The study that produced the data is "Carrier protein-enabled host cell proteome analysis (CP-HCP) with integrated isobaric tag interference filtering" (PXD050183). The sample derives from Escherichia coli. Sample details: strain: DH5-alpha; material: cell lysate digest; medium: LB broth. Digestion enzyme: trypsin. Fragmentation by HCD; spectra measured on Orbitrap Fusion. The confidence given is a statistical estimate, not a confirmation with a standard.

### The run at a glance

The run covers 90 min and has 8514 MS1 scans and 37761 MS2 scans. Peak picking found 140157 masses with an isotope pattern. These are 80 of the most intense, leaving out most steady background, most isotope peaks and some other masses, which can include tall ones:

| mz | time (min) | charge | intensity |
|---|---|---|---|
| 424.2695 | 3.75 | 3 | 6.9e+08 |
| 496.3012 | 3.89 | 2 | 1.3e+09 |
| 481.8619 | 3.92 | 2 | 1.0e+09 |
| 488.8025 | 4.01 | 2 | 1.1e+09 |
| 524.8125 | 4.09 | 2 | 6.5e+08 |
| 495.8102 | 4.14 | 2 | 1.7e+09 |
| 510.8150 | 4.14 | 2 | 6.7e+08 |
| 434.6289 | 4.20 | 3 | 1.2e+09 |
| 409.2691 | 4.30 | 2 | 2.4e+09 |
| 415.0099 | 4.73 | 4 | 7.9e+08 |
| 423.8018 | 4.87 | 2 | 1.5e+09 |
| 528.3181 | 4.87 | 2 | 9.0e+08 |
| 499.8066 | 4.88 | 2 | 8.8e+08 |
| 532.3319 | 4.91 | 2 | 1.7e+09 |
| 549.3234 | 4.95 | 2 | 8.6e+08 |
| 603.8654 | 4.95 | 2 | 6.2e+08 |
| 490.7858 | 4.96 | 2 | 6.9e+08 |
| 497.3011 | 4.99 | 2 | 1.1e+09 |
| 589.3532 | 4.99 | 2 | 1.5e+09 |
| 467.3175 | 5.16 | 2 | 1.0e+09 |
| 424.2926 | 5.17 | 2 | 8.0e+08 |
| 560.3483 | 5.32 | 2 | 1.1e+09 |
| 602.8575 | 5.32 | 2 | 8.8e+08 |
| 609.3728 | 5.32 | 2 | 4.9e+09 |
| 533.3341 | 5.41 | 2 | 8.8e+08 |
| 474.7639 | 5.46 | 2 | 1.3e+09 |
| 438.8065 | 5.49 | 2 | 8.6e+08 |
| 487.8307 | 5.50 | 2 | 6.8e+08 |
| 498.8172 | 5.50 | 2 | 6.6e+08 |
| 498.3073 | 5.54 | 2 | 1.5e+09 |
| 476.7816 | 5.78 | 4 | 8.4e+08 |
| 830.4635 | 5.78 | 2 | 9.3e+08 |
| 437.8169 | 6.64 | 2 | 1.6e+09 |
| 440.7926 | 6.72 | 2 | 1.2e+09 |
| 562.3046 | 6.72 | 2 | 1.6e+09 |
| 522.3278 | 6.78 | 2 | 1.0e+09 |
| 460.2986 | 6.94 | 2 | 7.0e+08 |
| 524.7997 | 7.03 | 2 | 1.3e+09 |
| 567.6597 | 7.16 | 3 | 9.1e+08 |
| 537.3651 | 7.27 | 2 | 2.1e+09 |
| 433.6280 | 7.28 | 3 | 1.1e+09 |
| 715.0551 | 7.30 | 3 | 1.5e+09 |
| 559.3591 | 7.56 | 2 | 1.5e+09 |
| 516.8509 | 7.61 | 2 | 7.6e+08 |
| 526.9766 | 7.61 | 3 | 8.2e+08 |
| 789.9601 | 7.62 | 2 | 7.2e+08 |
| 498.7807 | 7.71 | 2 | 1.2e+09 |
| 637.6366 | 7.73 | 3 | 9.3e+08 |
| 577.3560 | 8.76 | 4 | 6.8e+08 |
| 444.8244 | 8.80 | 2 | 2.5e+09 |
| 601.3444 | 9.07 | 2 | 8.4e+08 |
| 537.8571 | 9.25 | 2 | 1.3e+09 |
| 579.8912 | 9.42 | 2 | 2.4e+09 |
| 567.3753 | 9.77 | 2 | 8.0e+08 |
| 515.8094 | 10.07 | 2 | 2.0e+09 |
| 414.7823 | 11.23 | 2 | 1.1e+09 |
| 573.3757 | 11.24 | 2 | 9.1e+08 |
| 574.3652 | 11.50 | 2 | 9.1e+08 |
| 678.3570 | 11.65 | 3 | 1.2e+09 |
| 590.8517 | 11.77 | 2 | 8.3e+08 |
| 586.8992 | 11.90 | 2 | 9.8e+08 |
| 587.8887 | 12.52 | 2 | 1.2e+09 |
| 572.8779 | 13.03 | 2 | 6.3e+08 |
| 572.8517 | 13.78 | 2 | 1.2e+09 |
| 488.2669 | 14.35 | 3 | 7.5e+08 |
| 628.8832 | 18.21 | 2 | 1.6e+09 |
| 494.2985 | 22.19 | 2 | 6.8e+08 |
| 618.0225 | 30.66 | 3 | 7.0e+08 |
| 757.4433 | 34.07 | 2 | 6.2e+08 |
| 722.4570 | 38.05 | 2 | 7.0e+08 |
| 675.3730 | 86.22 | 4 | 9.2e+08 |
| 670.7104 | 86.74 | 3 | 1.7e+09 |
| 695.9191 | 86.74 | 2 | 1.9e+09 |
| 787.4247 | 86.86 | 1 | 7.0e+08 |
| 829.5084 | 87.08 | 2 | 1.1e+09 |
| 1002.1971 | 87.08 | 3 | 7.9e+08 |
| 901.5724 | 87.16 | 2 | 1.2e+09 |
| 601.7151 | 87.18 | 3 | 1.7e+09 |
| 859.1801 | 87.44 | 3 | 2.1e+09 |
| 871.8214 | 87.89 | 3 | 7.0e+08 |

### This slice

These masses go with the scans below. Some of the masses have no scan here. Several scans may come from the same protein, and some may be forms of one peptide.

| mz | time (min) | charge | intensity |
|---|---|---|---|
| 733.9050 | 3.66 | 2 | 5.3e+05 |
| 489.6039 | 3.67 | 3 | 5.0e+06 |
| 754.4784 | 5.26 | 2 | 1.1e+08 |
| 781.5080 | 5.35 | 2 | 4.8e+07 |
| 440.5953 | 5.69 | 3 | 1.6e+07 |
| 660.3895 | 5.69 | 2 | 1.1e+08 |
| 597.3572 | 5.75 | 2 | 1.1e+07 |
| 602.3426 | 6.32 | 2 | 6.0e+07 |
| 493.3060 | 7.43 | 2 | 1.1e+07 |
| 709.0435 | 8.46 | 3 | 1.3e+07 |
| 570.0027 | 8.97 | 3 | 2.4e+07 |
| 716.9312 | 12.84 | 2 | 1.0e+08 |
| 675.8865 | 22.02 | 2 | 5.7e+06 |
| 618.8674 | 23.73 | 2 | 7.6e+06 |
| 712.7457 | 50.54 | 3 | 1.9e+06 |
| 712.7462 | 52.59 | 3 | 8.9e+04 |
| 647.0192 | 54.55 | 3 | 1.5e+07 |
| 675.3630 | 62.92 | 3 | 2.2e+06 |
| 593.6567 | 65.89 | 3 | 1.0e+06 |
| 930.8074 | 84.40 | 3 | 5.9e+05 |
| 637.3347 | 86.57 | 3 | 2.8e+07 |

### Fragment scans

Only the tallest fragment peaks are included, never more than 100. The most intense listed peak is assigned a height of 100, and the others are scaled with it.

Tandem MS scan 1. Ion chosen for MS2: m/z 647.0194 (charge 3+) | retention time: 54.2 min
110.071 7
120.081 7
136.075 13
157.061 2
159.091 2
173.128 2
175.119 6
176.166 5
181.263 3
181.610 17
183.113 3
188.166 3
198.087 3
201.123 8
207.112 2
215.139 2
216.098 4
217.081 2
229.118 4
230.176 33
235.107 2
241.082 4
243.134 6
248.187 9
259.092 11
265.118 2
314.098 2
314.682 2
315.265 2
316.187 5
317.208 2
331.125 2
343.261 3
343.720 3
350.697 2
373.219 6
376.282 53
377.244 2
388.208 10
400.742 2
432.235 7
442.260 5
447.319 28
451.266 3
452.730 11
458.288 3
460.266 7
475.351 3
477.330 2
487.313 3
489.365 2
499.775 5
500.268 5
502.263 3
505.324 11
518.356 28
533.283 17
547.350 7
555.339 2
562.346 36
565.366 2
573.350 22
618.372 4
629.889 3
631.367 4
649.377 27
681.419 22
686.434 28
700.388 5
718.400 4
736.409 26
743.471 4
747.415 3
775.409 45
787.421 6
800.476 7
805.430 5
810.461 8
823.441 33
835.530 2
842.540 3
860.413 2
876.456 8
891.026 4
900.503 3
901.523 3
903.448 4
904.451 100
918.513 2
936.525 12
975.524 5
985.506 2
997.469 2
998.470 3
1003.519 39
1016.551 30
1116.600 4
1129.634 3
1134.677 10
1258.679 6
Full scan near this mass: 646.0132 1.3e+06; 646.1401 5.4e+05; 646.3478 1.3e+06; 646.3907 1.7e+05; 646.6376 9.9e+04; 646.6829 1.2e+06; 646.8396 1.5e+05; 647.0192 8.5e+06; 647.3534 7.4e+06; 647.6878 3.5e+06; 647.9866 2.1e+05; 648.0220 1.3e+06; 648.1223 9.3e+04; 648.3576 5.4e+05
Candidates:
- (+229.16)-SDTLEEVLSSSGEK(+229.16) (0.99)
Source protein: Uncharacterized protein YqjD (yqjD, P64583)
Fragment assignments: b6 904.45; y1 376.28; b5 775.41; b7 1003.52; y3 562.35; y6 823.44; y4 649.38; y5 736.41; b3 533.28; y7 936.53; y2 505.32; internal EE 259.09; internal LS 201.12; a6 876.46; b2 432.24; internal LE 243.13; y6-H2O 805.43; y4-H2O++ 316.19; a7 975.52; internal EE-H2O 241.08; y5-H2O 718.40; internal EV 229.12; b8 1116.60; y4-H2O 631.37; internal LS-H2O 183.11; y2-H2O 487.31; a5 747.42; internal LS-CO 173.13; internal TL 215.14; b7-H2O 985.51; internal DT 217.08; b1 317.21; y7-H2O 918.51

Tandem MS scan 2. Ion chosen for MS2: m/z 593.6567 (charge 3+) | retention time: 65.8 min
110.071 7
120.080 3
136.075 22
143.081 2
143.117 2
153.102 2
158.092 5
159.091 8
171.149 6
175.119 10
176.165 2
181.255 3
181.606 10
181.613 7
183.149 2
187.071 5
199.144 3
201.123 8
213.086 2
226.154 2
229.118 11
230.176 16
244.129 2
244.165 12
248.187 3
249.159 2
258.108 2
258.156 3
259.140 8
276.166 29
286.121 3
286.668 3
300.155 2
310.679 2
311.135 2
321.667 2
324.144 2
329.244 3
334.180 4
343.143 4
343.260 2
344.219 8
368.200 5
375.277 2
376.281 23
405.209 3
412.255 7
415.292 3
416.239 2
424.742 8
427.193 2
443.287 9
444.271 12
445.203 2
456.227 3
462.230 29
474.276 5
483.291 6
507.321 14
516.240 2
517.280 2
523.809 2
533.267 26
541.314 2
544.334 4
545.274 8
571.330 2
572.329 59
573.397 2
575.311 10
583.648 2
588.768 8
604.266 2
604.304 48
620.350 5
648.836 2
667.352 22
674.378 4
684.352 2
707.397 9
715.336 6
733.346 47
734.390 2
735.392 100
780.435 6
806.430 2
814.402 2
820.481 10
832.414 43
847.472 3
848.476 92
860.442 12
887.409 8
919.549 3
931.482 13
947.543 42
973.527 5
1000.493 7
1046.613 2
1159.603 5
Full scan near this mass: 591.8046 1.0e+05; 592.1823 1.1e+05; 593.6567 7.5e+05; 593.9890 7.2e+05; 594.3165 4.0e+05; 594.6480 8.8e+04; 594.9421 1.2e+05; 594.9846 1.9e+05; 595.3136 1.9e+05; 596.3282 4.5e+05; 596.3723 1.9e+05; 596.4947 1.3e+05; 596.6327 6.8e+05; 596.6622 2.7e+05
Candidates:
- (+229.16)-NVEYLVVEAAGETR (0.99)
Source protein: Protein rof (rof, P0AFW8)
Fragment assignments: b4 735.39; b5 848.48; b3 572.33; y6 604.30; y7 733.35; y8 832.41; b6 947.54; y2 276.17; y4 462.23; y5 533.27; Imm-Y 136.08; y9 931.48; internal VE 229.12; y1 175.12; a5 820.48; internal VE-CO 201.12; y2-NH3 259.14; internal VV-CO 171.15; y7-H2O 715.34; y1-NH3 158.09; internal GE 187.07; internal VV 199.14; a6 919.55; y3 405.21; y2-H2O 258.16; internal VEA 300.16; y5-NH3 516.24; b7 1046.61; internal AGE 258.11; y4-NH3 445.20; internal AA 143.08; y8-H2O 814.40

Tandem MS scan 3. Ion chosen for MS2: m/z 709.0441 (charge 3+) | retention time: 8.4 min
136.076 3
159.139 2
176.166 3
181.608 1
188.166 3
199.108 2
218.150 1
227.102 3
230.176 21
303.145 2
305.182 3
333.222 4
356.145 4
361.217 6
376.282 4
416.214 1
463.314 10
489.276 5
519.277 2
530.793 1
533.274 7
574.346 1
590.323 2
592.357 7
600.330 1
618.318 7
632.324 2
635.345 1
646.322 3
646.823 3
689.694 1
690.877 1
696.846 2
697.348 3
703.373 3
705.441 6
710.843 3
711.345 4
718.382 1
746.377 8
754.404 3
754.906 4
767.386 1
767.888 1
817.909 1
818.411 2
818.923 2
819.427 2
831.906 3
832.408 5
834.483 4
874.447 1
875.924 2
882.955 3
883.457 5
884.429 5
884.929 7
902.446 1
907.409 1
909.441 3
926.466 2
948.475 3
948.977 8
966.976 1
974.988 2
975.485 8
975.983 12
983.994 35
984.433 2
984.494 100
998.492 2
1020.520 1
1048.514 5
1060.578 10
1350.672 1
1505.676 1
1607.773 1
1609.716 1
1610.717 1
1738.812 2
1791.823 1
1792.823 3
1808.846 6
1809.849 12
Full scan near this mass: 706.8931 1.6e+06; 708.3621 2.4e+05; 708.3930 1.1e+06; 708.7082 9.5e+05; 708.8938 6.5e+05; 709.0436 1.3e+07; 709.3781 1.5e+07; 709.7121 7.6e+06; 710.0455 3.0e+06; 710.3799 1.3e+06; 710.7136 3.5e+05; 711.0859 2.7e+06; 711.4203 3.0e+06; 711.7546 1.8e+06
Candidates:
- (+229.16)-MQEQYRPEEIESK(+229.16) (0.99)
Source protein: Leucine--tRNA ligase (leuS, P07813)
Fragment assignments: y2 463.31; y7 1060.58; b4 746.38; y3 592.36; b3 618.32; b6++ 533.27; b1 361.22; y4 705.44; b11++ iso1 832.41; b2 489.28; b6-NH3 1048.51; y12++ iso1 883.46; y5 834.48; y10++ iso1 754.91; b9++ iso1 711.35; y1 376.28; internal PEE 356.15; a1 333.22; b8++ iso1 646.82; Imm-Y 136.08; y10++ 754.40; precursor-NH3+++ 703.37; b9++ 710.84; b8++ 646.32; y12++ 882.96; b5 909.44; b11++ 831.91; y11++ iso1 819.43; a3 590.32; y11++ 818.92; a4 718.38; y7++ 530.79; b10++ iso1 767.89; y3-H2O 574.35; y12-NH3++ 874.45; y8-NH3++ 600.33; b10++ 767.39

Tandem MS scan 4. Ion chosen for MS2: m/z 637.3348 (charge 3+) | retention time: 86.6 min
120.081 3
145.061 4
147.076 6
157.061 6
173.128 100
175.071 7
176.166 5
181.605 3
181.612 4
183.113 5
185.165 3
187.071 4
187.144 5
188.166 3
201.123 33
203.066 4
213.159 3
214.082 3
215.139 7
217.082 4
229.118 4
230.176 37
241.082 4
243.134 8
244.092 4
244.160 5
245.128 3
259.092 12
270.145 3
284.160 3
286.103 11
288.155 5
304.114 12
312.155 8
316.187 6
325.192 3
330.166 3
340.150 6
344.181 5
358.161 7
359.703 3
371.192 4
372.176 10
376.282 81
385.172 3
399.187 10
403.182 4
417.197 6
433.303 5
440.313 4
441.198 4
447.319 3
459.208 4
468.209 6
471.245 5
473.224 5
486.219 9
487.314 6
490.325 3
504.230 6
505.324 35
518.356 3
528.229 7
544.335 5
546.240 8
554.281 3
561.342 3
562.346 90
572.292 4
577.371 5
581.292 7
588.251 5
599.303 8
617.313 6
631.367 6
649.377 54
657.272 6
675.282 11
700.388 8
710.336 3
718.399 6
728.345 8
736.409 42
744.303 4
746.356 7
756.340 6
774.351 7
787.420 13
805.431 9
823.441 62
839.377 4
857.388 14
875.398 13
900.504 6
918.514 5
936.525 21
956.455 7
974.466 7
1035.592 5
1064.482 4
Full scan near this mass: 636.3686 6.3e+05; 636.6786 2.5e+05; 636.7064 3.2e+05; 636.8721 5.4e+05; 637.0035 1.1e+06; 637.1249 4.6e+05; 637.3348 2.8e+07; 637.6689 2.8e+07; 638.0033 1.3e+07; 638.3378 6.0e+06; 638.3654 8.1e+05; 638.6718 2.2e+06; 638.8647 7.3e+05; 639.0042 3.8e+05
Compared with scan 1, this peptide measures about 29.05 Da lighter. The peaks in common include that scan's y1, y2, y3, y4, y5, y6 and y7. Shifted by that mass: that scan's b1 to 288.16 (b3 here), b2 to 403.18 (b4 here), b3 to 504.23 (b5 here), b5 to 746.36 (b7 here), b6 to 875.40 (b8 here).
Candidates:
- SLSDTLEEVLSSSGEK(+229.16) (0.99)
Source protein: Uncharacterized protein YqjD (yqjD, P64583)
Fragment assignments: a2 173.13; y3 562.35; y1 376.28; y6 823.44; y4 649.38; y5 736.41; y2 505.32; b2 201.12; y7 936.53; b8-H2O 857.39; b8 875.40; internal EE 259.09; internal SDT 304.11; internal SDT-H2O 286.10; internal LEE 372.18; y6-H2O 805.43; b5-H2O 486.22; internal LE 243.13; b6-H2O 599.30; internal DTL-H2O 312.16; b7-H2O 728.35; internal EEV 358.16; b7 746.36; internal TL 215.14; b9-H2O 956.46; internal SS 175.07; b9 974.47; internal SS-H2O 157.06; y4-H2O 631.37; b5 504.23; internal LSDT 417.20; b6 617.31; y5-H2O 718.40; y2-H2O 487.31; internal SS-CO 147.08; y4-H2O++ 316.19; internal EEV-H2O 340.15; y2-H2O++ 244.16; internal TLEE 473.22; y7-H2O 918.51; b3 288.16; internal TL-CO 187.14; internal TLE 344.18; y8 1035.59; y3-H2O 544.34; b2-H2O 183.11; internal LEEV 471.25; internal EV 229.12; internal EE-H2O 241.08; internal DTLE 459.21; b4 403.18; internal SD 203.07; internal DT 217.08; internal GE 187.07; internal SG 145.06; y4++ 325.19; b3-H2O 270.15; b4-H2O 385.17; internal VL 213.16; internal DTL 330.17; internal VL-CO 185.17; y5-H2O++ 359.70

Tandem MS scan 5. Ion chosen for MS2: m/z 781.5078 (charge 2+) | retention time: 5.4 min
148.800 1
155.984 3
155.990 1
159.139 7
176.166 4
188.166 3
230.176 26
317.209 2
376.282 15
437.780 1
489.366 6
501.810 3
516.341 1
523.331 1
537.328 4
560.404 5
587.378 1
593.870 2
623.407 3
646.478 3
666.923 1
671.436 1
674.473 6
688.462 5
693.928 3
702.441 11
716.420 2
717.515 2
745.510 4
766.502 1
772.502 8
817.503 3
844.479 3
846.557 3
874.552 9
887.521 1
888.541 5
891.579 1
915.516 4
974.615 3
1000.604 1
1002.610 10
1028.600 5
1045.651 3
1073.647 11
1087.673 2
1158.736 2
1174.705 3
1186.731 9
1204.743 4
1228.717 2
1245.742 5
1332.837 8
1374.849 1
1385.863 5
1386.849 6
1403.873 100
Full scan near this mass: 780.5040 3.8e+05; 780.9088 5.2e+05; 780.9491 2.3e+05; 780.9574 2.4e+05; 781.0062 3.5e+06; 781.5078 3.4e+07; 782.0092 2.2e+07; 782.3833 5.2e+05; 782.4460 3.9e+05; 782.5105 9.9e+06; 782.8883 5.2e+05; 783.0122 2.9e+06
Candidates:
- (+229.16)-SK(+229.16)AEQALK(+229.16) (0.99)
Source protein: Uncharacterized protein YqjD (yqjD, P64583)
Fragment assignments: y1 376.28; b6 1073.65; b5 1002.61; b4 874.55; b7 1186.73; precursor-H2O++ 772.50; y2 489.37; b2 674.47; y3 560.40; y4 688.46; y6 888.54; b6++ 537.33; b3 745.51; b5++ 501.81; y5 817.50; y7++ 623.41; a6 1045.65; a2 646.48; a4 846.56; a5 974.62; b7++ 593.87; a7 1158.74; a3 717.52; b1 317.21; b4++ 437.78; y4-NH3 671.44

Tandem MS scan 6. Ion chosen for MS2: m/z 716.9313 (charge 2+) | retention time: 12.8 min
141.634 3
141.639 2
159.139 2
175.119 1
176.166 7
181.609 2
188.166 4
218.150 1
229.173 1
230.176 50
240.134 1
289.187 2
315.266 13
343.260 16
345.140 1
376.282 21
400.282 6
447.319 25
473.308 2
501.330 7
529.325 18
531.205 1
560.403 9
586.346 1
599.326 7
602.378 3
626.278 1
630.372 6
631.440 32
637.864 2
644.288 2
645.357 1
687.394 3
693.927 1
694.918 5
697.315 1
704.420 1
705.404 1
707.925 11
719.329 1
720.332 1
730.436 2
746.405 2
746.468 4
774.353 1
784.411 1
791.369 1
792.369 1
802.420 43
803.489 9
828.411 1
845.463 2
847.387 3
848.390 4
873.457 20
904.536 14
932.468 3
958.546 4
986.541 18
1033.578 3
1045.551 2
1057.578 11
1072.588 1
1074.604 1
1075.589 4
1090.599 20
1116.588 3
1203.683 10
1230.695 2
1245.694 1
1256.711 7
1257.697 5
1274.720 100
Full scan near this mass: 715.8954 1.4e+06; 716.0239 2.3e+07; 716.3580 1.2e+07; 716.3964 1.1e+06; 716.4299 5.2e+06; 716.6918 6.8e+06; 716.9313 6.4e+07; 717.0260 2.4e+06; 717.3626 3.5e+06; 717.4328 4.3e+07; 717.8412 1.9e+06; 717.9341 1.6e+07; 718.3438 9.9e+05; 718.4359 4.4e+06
Candidates:
- (+229.16)-LGETGDAIAK(+229.16) (0.99)
Source protein: Uncharacterized protein YqjD (yqjD, P64583)
Fragment assignments: b6 802.42; y4 631.44; y2 447.32; y1 376.28; y9 1090.60; b7 873.46; b8 986.54; b3 529.33; b1 343.26; y7 904.54; a1 315.27; precursor-H2O++ 707.93; b9 1057.58; y6 803.49; y3 560.40; a3 501.33; b2 400.28; b4 630.37; a8 958.55; y5 746.47; y8 1033.58; b5 687.39; a4 602.38; a7 845.46; b6-H2O 784.41; y9-H2O 1072.59

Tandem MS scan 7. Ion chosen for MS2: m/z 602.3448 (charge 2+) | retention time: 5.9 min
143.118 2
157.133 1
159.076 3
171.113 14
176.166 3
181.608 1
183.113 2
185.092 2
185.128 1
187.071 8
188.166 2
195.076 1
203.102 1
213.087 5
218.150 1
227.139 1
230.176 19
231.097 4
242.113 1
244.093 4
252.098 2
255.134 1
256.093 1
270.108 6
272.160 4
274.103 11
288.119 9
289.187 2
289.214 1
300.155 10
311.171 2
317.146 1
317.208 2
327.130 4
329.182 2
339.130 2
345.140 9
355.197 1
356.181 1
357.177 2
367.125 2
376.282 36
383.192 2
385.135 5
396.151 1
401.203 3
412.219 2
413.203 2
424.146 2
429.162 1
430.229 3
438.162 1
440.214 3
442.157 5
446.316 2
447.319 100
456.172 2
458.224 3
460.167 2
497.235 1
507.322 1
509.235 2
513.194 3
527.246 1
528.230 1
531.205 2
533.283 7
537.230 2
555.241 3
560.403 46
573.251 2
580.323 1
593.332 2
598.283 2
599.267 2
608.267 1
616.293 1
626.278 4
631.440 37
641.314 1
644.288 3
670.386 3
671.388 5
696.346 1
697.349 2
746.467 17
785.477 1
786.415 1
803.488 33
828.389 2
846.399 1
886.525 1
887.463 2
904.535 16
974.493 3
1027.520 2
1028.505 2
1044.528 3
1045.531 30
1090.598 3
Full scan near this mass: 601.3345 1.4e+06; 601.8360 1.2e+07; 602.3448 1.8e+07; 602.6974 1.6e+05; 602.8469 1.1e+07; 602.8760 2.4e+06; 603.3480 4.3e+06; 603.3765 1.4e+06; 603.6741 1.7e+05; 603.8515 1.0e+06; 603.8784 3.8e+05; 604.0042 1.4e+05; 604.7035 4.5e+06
Compared with scan 6, the neutral mass is about 229.17 Da lighter. Shared peaks include scan 6's y1, y2, y3, y4, y5, y6, y7 and y9. Moved by the same mass: scan 6's b2 to 171.11, b3 to 300.16, b4 to 401.20, b5 to 458.22, b6 to 573.25.
Candidates:
- LGETGDAIAK(+229.16) (0.99)
Source protein: Uncharacterized protein YqjD (yqjD, P64583)
Fragment assignments: y2 447.32; y3 560.40; y4 631.44; y1 376.28; y6 803.49; y5 746.47; y7 904.54; b2 171.11; internal TGD 274.10; b3 300.16; internal GETG 345.14; internal GET 288.12; internal GE 187.07; internal GET-H2O 270.11; internal ET-H2O 213.09; internal ET 231.10; b7-H2O 626.28; internal GDA 244.09; a3 272.16; internal TG 159.08; a5 430.23; b6-H2O 555.24; y9 1090.60; b5 458.22; b5-H2O 440.21; b4 401.20; b7 644.29; precursor-H2O++ 593.33; a2 143.12; b4-H2O 383.19; b6 573.25; internal GDAI 357.18; internal AI-CO 157.13; y7-H2O 886.53; y6-H2O 785.48; a7 616.29; internal TGD-H2O 256.09; internal ET-CO 203.10; internal AI 185.13

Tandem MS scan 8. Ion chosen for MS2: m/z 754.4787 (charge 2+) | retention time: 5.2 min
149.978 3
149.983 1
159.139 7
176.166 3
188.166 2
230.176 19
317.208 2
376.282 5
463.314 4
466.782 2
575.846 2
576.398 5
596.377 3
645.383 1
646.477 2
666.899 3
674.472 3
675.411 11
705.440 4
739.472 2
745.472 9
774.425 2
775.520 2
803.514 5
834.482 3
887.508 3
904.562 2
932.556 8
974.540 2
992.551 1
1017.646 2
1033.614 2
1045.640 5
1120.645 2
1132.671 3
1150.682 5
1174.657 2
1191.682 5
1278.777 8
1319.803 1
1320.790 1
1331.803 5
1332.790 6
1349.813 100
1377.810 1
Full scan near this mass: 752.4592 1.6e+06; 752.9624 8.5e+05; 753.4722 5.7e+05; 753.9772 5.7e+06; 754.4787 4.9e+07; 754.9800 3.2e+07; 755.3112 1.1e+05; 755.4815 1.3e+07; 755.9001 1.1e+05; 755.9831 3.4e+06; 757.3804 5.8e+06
Candidates:
- (+229.16)-SK(+229.16)EELSK(+229.16) (0.99)
Source protein: Uncharacterized protein YqjD (yqjD, P64583)
Fragment assignments: precursor-H2O++ 745.47; b4 932.56; y1 376.28; b5 1045.64; b3 803.51; y3 576.40; y2 463.31; y4 705.44; b6 1132.67; b2 674.47; y5 834.48; y6++ 596.38; a4 904.56; a3 775.52; a5 1017.65; b1 317.21; b4++ 466.78; a2 646.48

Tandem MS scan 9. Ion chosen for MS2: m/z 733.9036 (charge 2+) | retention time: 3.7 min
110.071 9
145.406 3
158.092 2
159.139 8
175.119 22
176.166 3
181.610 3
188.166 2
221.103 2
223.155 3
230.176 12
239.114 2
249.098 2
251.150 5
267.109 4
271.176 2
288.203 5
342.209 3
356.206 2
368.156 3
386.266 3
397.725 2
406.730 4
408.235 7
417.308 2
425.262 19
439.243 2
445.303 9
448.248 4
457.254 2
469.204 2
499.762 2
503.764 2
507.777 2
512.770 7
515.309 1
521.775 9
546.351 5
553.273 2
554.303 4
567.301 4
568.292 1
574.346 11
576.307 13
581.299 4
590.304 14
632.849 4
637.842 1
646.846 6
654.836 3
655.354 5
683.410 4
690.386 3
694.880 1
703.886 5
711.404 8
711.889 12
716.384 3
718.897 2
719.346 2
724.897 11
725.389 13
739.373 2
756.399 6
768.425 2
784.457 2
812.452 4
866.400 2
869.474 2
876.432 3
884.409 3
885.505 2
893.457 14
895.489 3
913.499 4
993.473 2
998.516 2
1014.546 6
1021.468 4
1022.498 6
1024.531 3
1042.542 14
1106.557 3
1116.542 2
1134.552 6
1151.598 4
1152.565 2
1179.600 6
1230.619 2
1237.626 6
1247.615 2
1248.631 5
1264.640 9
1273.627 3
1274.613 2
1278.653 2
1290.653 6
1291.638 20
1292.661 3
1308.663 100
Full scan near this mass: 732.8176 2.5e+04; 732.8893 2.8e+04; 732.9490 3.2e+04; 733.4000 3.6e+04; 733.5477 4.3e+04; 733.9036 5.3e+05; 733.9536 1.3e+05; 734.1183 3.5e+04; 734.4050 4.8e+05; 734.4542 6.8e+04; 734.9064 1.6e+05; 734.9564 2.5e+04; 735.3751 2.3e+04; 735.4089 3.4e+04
Candidates:
- SK(+229.16)EHTTEHLR (0.99)
Source protein: Uncharacterized protein YqjD (yqjD, P64583)
Fragment assignments: y1 175.12; y3 425.26; y7 893.46; b7 1042.54; b8++ 590.30; precursor-NH3++ 725.39; precursor-H2O++ 724.90; b3 574.35; b7++ 521.78; b2 445.30; Imm-H 110.07; b4 711.40; b7-H2O++ 512.77; y3-NH3 408.24; y8 1022.50; b8 1179.60; b9++ 646.85; y6 756.40; a7 1014.55; y5 655.35; internal HL 251.15; a3 546.35; y2 288.20; a4 683.41; b5 812.45; a8 1151.60; b8-H2O++ 581.30; b6-H2O++ 448.25; b5++ 406.73; b6 913.50; internal EH 267.11; y4 554.30; b7-H2O 1024.53; internal HL-CO 223.16; b9 1292.66; internal EHT 368.16; y9++ 690.39; b6-H2O 895.49; y7-NH3 876.43; a5 784.46; internal EHTT 469.20; internal EH-H2O 249.10; y1-NH3 158.09; b6++ 457.25; internal HT-H2O 221.10; y2-NH3 271.18; a6 885.51; y6-NH3 739.37; internal HT 239.11; b5-H2O++ 397.73; a2 417.31; b9-H2O++ 637.84

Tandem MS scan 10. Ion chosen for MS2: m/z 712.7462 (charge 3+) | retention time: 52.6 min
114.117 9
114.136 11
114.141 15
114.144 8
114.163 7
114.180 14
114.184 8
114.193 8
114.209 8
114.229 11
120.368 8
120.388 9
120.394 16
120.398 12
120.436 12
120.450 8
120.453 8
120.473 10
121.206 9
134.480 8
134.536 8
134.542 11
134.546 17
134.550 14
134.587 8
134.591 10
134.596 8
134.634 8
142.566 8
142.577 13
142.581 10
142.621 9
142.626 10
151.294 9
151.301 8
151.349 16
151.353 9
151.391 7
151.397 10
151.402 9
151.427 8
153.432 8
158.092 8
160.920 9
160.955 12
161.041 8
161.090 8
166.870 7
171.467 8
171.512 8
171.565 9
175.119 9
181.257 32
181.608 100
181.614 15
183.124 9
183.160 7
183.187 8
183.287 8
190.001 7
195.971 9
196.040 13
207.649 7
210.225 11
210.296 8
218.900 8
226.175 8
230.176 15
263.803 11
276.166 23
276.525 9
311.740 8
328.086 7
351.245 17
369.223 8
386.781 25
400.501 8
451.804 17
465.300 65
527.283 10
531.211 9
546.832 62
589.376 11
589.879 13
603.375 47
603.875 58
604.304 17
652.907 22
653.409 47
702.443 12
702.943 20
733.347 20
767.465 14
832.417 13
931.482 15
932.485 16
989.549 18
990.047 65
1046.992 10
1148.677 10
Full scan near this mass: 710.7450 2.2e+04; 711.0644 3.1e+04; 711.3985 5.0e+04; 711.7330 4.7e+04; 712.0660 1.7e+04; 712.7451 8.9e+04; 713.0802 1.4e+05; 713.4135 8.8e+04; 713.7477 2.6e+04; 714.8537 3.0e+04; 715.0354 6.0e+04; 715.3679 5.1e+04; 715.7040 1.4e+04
Compared with scan 2, this peptide measures about 357.27 Da heavier. The peaks in common include that scan's y1, y2, y6, y7, y8 and y9.
Candidates:
- (+229.16)-K(+229.16)NVEYLVVEAAGETR (0.99)
Source protein: Protein rof (rof, P0AFW8)
Fragment assignments: b4++ 465.30; b5++ 546.83; b6++ iso1 603.88; b6++ 603.38; y2 276.17; b7++ 652.91; y7 733.35; b8++ iso1 702.94; y6 604.30; b2++ 351.25; y9 iso1 932.49; y9 931.48; y8 832.42; b8++ 702.44; y1 175.12; y1-NH3 158.09

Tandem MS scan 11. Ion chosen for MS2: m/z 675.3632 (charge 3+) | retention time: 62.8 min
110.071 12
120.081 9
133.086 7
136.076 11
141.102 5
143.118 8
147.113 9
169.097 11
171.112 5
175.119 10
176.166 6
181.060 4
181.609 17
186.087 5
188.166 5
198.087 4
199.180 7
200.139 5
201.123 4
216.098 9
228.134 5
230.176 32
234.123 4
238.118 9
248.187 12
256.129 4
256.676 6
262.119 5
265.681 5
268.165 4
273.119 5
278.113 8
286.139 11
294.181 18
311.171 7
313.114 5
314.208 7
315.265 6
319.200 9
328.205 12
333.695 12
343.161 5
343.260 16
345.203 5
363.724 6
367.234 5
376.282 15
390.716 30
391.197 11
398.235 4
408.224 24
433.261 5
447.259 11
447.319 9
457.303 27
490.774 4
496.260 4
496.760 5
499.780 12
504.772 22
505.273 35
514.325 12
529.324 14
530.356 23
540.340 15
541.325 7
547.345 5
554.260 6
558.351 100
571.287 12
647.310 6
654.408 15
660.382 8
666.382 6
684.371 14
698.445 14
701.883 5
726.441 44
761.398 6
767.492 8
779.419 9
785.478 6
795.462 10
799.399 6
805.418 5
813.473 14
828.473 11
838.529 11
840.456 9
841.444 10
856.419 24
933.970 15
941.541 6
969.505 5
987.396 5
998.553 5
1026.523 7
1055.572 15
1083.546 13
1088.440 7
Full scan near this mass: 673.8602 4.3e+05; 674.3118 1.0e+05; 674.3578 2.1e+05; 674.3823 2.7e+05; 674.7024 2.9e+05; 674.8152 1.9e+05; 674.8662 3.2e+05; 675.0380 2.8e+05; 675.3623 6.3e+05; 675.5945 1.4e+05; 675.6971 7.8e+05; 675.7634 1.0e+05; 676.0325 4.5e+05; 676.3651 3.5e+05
Candidates: no confident match

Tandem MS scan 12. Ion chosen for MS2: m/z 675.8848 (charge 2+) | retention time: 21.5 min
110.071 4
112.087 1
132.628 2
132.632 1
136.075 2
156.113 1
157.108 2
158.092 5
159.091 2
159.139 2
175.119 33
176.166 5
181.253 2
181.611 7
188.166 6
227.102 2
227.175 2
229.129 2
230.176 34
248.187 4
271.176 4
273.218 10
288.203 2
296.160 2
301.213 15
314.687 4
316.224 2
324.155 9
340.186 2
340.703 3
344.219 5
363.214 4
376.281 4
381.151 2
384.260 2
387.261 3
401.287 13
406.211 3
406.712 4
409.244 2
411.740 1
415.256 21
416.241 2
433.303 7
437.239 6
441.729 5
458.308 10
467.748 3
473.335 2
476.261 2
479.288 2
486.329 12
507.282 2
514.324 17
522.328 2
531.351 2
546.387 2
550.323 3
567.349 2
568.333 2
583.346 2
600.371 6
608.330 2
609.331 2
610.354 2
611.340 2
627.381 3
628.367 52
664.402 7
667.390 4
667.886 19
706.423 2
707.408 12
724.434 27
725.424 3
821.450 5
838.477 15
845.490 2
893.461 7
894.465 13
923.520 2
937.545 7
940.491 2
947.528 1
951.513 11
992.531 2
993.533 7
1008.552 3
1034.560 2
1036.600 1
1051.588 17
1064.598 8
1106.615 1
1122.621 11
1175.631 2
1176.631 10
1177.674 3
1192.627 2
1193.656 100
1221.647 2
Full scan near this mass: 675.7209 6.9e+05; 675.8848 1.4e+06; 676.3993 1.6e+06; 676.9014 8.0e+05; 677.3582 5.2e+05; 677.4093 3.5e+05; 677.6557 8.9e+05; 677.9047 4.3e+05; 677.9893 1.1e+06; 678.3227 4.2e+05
Candidates:
- (+229.16)-NYTIGDVIAR (0.90)
Source protein: Leucine--tRNA ligase (leuS, P07813)
Fragment assignments: y1 175.12; b9 1176.63; y4 458.31; b6 893.46; y1-NH3 158.09; b1 344.22; y7-H2O++ 363.21; y7-H2O 725.42; y2-NH3 229.13; b3 608.33; a1 316.22; b7 992.53; b2 507.28; Imm-Y 136.08; a2 479.29; y1-H2O 157.11; Imm-R-NH3 112.09

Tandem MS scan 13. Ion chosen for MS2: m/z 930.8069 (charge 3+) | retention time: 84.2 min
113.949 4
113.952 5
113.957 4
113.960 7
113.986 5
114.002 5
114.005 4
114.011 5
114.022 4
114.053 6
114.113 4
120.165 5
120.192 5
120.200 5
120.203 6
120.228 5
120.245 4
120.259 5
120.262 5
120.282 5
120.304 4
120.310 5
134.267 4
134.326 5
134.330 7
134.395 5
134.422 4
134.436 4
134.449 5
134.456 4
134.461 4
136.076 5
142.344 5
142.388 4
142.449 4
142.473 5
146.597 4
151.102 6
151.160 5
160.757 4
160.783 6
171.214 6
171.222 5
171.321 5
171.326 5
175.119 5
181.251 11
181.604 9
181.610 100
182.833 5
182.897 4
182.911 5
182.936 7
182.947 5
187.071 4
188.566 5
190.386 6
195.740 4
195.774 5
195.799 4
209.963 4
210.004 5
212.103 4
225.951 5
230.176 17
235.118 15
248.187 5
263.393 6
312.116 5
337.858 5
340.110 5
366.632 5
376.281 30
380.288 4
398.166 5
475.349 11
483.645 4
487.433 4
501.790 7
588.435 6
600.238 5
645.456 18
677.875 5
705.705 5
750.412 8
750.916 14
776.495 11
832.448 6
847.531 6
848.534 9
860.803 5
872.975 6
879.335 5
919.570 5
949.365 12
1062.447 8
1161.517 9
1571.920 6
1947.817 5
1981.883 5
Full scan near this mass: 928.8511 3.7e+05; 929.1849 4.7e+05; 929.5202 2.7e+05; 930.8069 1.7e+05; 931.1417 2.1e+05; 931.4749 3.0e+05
Candidates: no confident match

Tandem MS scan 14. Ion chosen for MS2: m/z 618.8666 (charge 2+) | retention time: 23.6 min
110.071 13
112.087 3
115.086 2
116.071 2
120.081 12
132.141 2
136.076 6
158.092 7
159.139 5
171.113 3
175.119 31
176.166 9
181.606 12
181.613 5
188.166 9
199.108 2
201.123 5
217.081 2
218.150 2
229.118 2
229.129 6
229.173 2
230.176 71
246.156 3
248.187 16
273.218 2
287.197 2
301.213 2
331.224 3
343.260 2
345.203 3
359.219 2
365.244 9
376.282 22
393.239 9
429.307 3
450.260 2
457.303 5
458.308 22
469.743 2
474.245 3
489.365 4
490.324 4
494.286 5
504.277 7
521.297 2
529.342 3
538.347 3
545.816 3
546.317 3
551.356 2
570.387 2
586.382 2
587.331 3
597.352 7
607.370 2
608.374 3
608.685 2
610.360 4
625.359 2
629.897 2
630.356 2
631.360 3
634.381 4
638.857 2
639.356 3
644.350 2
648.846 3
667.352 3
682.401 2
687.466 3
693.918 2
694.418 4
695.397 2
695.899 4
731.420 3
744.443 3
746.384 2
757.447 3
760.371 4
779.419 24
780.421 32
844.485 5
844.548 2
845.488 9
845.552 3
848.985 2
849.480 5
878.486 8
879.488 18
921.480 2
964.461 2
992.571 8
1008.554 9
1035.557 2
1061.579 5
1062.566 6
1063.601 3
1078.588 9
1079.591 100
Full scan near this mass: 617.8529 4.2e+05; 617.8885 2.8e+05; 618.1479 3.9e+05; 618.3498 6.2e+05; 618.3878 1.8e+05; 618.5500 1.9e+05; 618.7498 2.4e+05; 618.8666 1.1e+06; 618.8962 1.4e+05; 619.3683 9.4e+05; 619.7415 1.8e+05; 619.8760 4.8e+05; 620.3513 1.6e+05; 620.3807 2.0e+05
Relative to scan 12, the neutral mass is about 114.04 Da lighter. The peaks in common include scan 12's y1 and y4. Moved by the same mass: scan 12's b2 to 393.24 (b1 here), b3 to 494.29 (b2 here), b6 to 779.42 (b5 here), b7 to 878.49 (b6 here).
Candidates:
- (+229.16)-YTIGDVIAR (0.99)
Source protein: Leucine--tRNA ligase (leuS, P07813)
Fragment assignments: y1 175.12; b5 779.42; y4 458.31; b1 393.24; a1 365.24; b6 878.49; y1-NH3 158.09; y2-NH3 229.13; Imm-Y 136.08; y8 844.49; b2 494.29; precursor-NH3++ 610.36; Imm-R-NH3 112.09; y2 246.16; y6 630.36; b3 607.37

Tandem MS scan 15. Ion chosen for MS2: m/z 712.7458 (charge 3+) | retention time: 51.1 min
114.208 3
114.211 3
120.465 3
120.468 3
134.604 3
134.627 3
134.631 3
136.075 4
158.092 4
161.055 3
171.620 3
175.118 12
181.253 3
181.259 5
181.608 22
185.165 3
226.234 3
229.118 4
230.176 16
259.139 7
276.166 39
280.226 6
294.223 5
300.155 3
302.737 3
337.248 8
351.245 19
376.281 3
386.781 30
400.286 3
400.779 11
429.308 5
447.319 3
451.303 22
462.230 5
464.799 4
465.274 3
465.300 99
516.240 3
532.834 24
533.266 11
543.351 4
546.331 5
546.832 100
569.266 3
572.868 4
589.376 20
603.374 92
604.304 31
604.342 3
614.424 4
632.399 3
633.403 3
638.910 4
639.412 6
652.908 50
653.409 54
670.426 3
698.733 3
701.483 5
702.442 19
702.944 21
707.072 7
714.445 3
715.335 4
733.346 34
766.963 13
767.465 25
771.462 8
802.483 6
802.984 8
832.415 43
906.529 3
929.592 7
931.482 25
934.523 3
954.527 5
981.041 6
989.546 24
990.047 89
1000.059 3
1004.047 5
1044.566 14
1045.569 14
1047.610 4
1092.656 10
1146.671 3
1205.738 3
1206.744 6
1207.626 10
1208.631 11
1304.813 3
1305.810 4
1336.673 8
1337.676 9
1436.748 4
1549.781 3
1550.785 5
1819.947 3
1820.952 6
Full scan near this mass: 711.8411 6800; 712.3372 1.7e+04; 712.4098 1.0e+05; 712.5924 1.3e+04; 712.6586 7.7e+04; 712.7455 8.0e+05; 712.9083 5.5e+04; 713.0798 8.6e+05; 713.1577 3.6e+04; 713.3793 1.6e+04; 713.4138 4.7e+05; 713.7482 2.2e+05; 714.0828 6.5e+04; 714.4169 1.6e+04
Same precursor as scan 10, but 2 min earlier. The peaks in common include that scan's b7++, b8++, y1, y2, y6, y7, y8 and y9.
Candidates:
- (+229.16)-K(+229.16)NVEYLVVEAAGETR (0.99)
Source protein: Protein rof (rof, P0AFW8)
Fragment assignments: b5++ 546.83; b4++ 465.30; b6++ 603.37; b7++ iso1 653.41; b7++ 652.91; y8 832.42; y2 276.17; y7 733.35; y6 604.30; y9 931.48; b9++ iso1 767.47; b8++ iso1 702.94; b8++ 702.44; b2++ 351.25; y10 iso1 1045.57; y10 1044.57; b9++ 766.96; y1 175.12; y5 533.27; b3++ 400.78; y11 iso1 1208.63; b5 1092.66; y11 1207.63; y12 iso1 1337.68; b10++ iso1 802.98; y12 1336.67; b4 929.59; precursor-NH3+++ 707.07; y2-NH3 259.14; b10++ 802.48; b2 701.48; b1++ 294.22; y4 462.23; y7-H2O 715.34; b7 iso1 1305.81; y1-NH3 158.09; Imm-Y 136.08; internal VE 229.12; b6 1205.74; b7 1304.81; internal VEA 300.16; y5-NH3 516.24; y14 1549.78

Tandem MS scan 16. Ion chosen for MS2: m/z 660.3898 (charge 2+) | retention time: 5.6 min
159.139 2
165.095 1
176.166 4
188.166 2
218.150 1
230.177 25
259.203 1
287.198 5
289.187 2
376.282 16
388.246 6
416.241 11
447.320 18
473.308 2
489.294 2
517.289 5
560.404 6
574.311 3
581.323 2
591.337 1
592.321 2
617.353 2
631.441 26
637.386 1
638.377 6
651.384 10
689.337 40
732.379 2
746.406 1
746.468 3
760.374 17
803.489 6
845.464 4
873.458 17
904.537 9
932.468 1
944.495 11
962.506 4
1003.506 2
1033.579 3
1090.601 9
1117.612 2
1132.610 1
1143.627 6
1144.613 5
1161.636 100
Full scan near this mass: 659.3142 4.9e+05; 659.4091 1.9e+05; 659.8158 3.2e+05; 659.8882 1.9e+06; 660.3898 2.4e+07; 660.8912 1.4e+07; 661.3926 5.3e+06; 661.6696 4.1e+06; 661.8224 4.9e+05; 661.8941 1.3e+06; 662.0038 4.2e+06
Against scan 6, the neutral mass is about 113.08 Da lighter. Shared peaks include scan 6's y1, y2, y3, y4, y5, y6, y7 and y8. Moved by the same mass: that scan's b2 to 287.20 (b1 here), b3 to 416.24 (b2 here), b4 to 517.29 (b3 here), b5 to 574.31 (b4 here), b6 to 689.34 (b5 here).
Candidates:
- (+229.16)-GETGDAIAK(+229.16) (0.99)
Source protein: Uncharacterized protein YqjD (yqjD, P64583)
Fragment assignments: b5 689.34; y4 631.44; y2 447.32; b6 760.37; b7 873.46; y1 376.28; b2 416.24; b8 944.50; precursor-H2O++ 651.38; y7 904.54; y6 803.49; y3 560.40; a2 388.25; b3 517.29; b1 287.20; a7 845.46; b4 574.31; y5 746.47; y8 1033.58; a3 489.29; a6 732.38; a1 259.20

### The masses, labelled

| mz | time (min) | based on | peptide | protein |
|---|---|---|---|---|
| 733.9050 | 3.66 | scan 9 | SK(+229.16)EHTTEHLR | yqjD |
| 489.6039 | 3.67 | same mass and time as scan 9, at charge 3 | SK(+229.16)EHTTEHLR | yqjD |
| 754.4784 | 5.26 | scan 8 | (+229.16)-SK(+229.16)EELSK(+229.16) | yqjD |
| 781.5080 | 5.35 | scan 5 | (+229.16)-SK(+229.16)AEQALK(+229.16) | yqjD |
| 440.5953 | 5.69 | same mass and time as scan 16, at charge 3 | (+229.16)-GETGDAIAK(+229.16) | yqjD |
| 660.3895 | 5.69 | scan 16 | (+229.16)-GETGDAIAK(+229.16) | yqjD |
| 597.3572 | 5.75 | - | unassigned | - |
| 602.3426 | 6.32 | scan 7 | LGETGDAIAK(+229.16) | yqjD |
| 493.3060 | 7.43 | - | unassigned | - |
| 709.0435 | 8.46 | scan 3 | (+229.16)-MQEQYRPEEIESK(+229.16) | leuS |
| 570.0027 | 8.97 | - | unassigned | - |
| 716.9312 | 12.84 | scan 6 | (+229.16)-LGETGDAIAK(+229.16) | yqjD |
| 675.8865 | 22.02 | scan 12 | (+229.16)-NYTIGDVIAR | leuS |
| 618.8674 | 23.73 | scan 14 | (+229.16)-YTIGDVIAR | leuS |
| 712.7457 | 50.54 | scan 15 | (+229.16)-K(+229.16)NVEYLVVEAAGETR | rof |
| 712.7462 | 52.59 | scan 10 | (+229.16)-K(+229.16)NVEYLVVEAAGETR | rof |
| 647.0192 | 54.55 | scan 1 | (+229.16)-SDTLEEVLSSSGEK(+229.16) | yqjD |
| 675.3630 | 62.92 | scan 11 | unassigned | - |
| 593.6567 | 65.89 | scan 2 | (+229.16)-NVEYLVVEAAGETR | rof |
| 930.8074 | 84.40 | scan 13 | unassigned | - |
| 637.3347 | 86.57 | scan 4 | SLSDTLEEVLSSSGEK(+229.16) | yqjD |

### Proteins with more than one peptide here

- Scans 1, 4, 5, 6, 7, 8, 9 and 16: 7 peptides of Uncharacterized protein YqjD (yqjD, P64583). These scans cover residues 2-11, 16-38, 41-48 and 54-63 of its 101 residues.
- Scans 2, 10 and 15: 2 peptides of Protein rof (rof, P0AFW8). These scans cover residues 47-61 of its 84 residues.
- Scans 3, 12 and 14: 3 peptides of Leucine--tRNA ligase (leuS, P07813). These scans cover residues 1-13 and 55-64 of its 860 residues.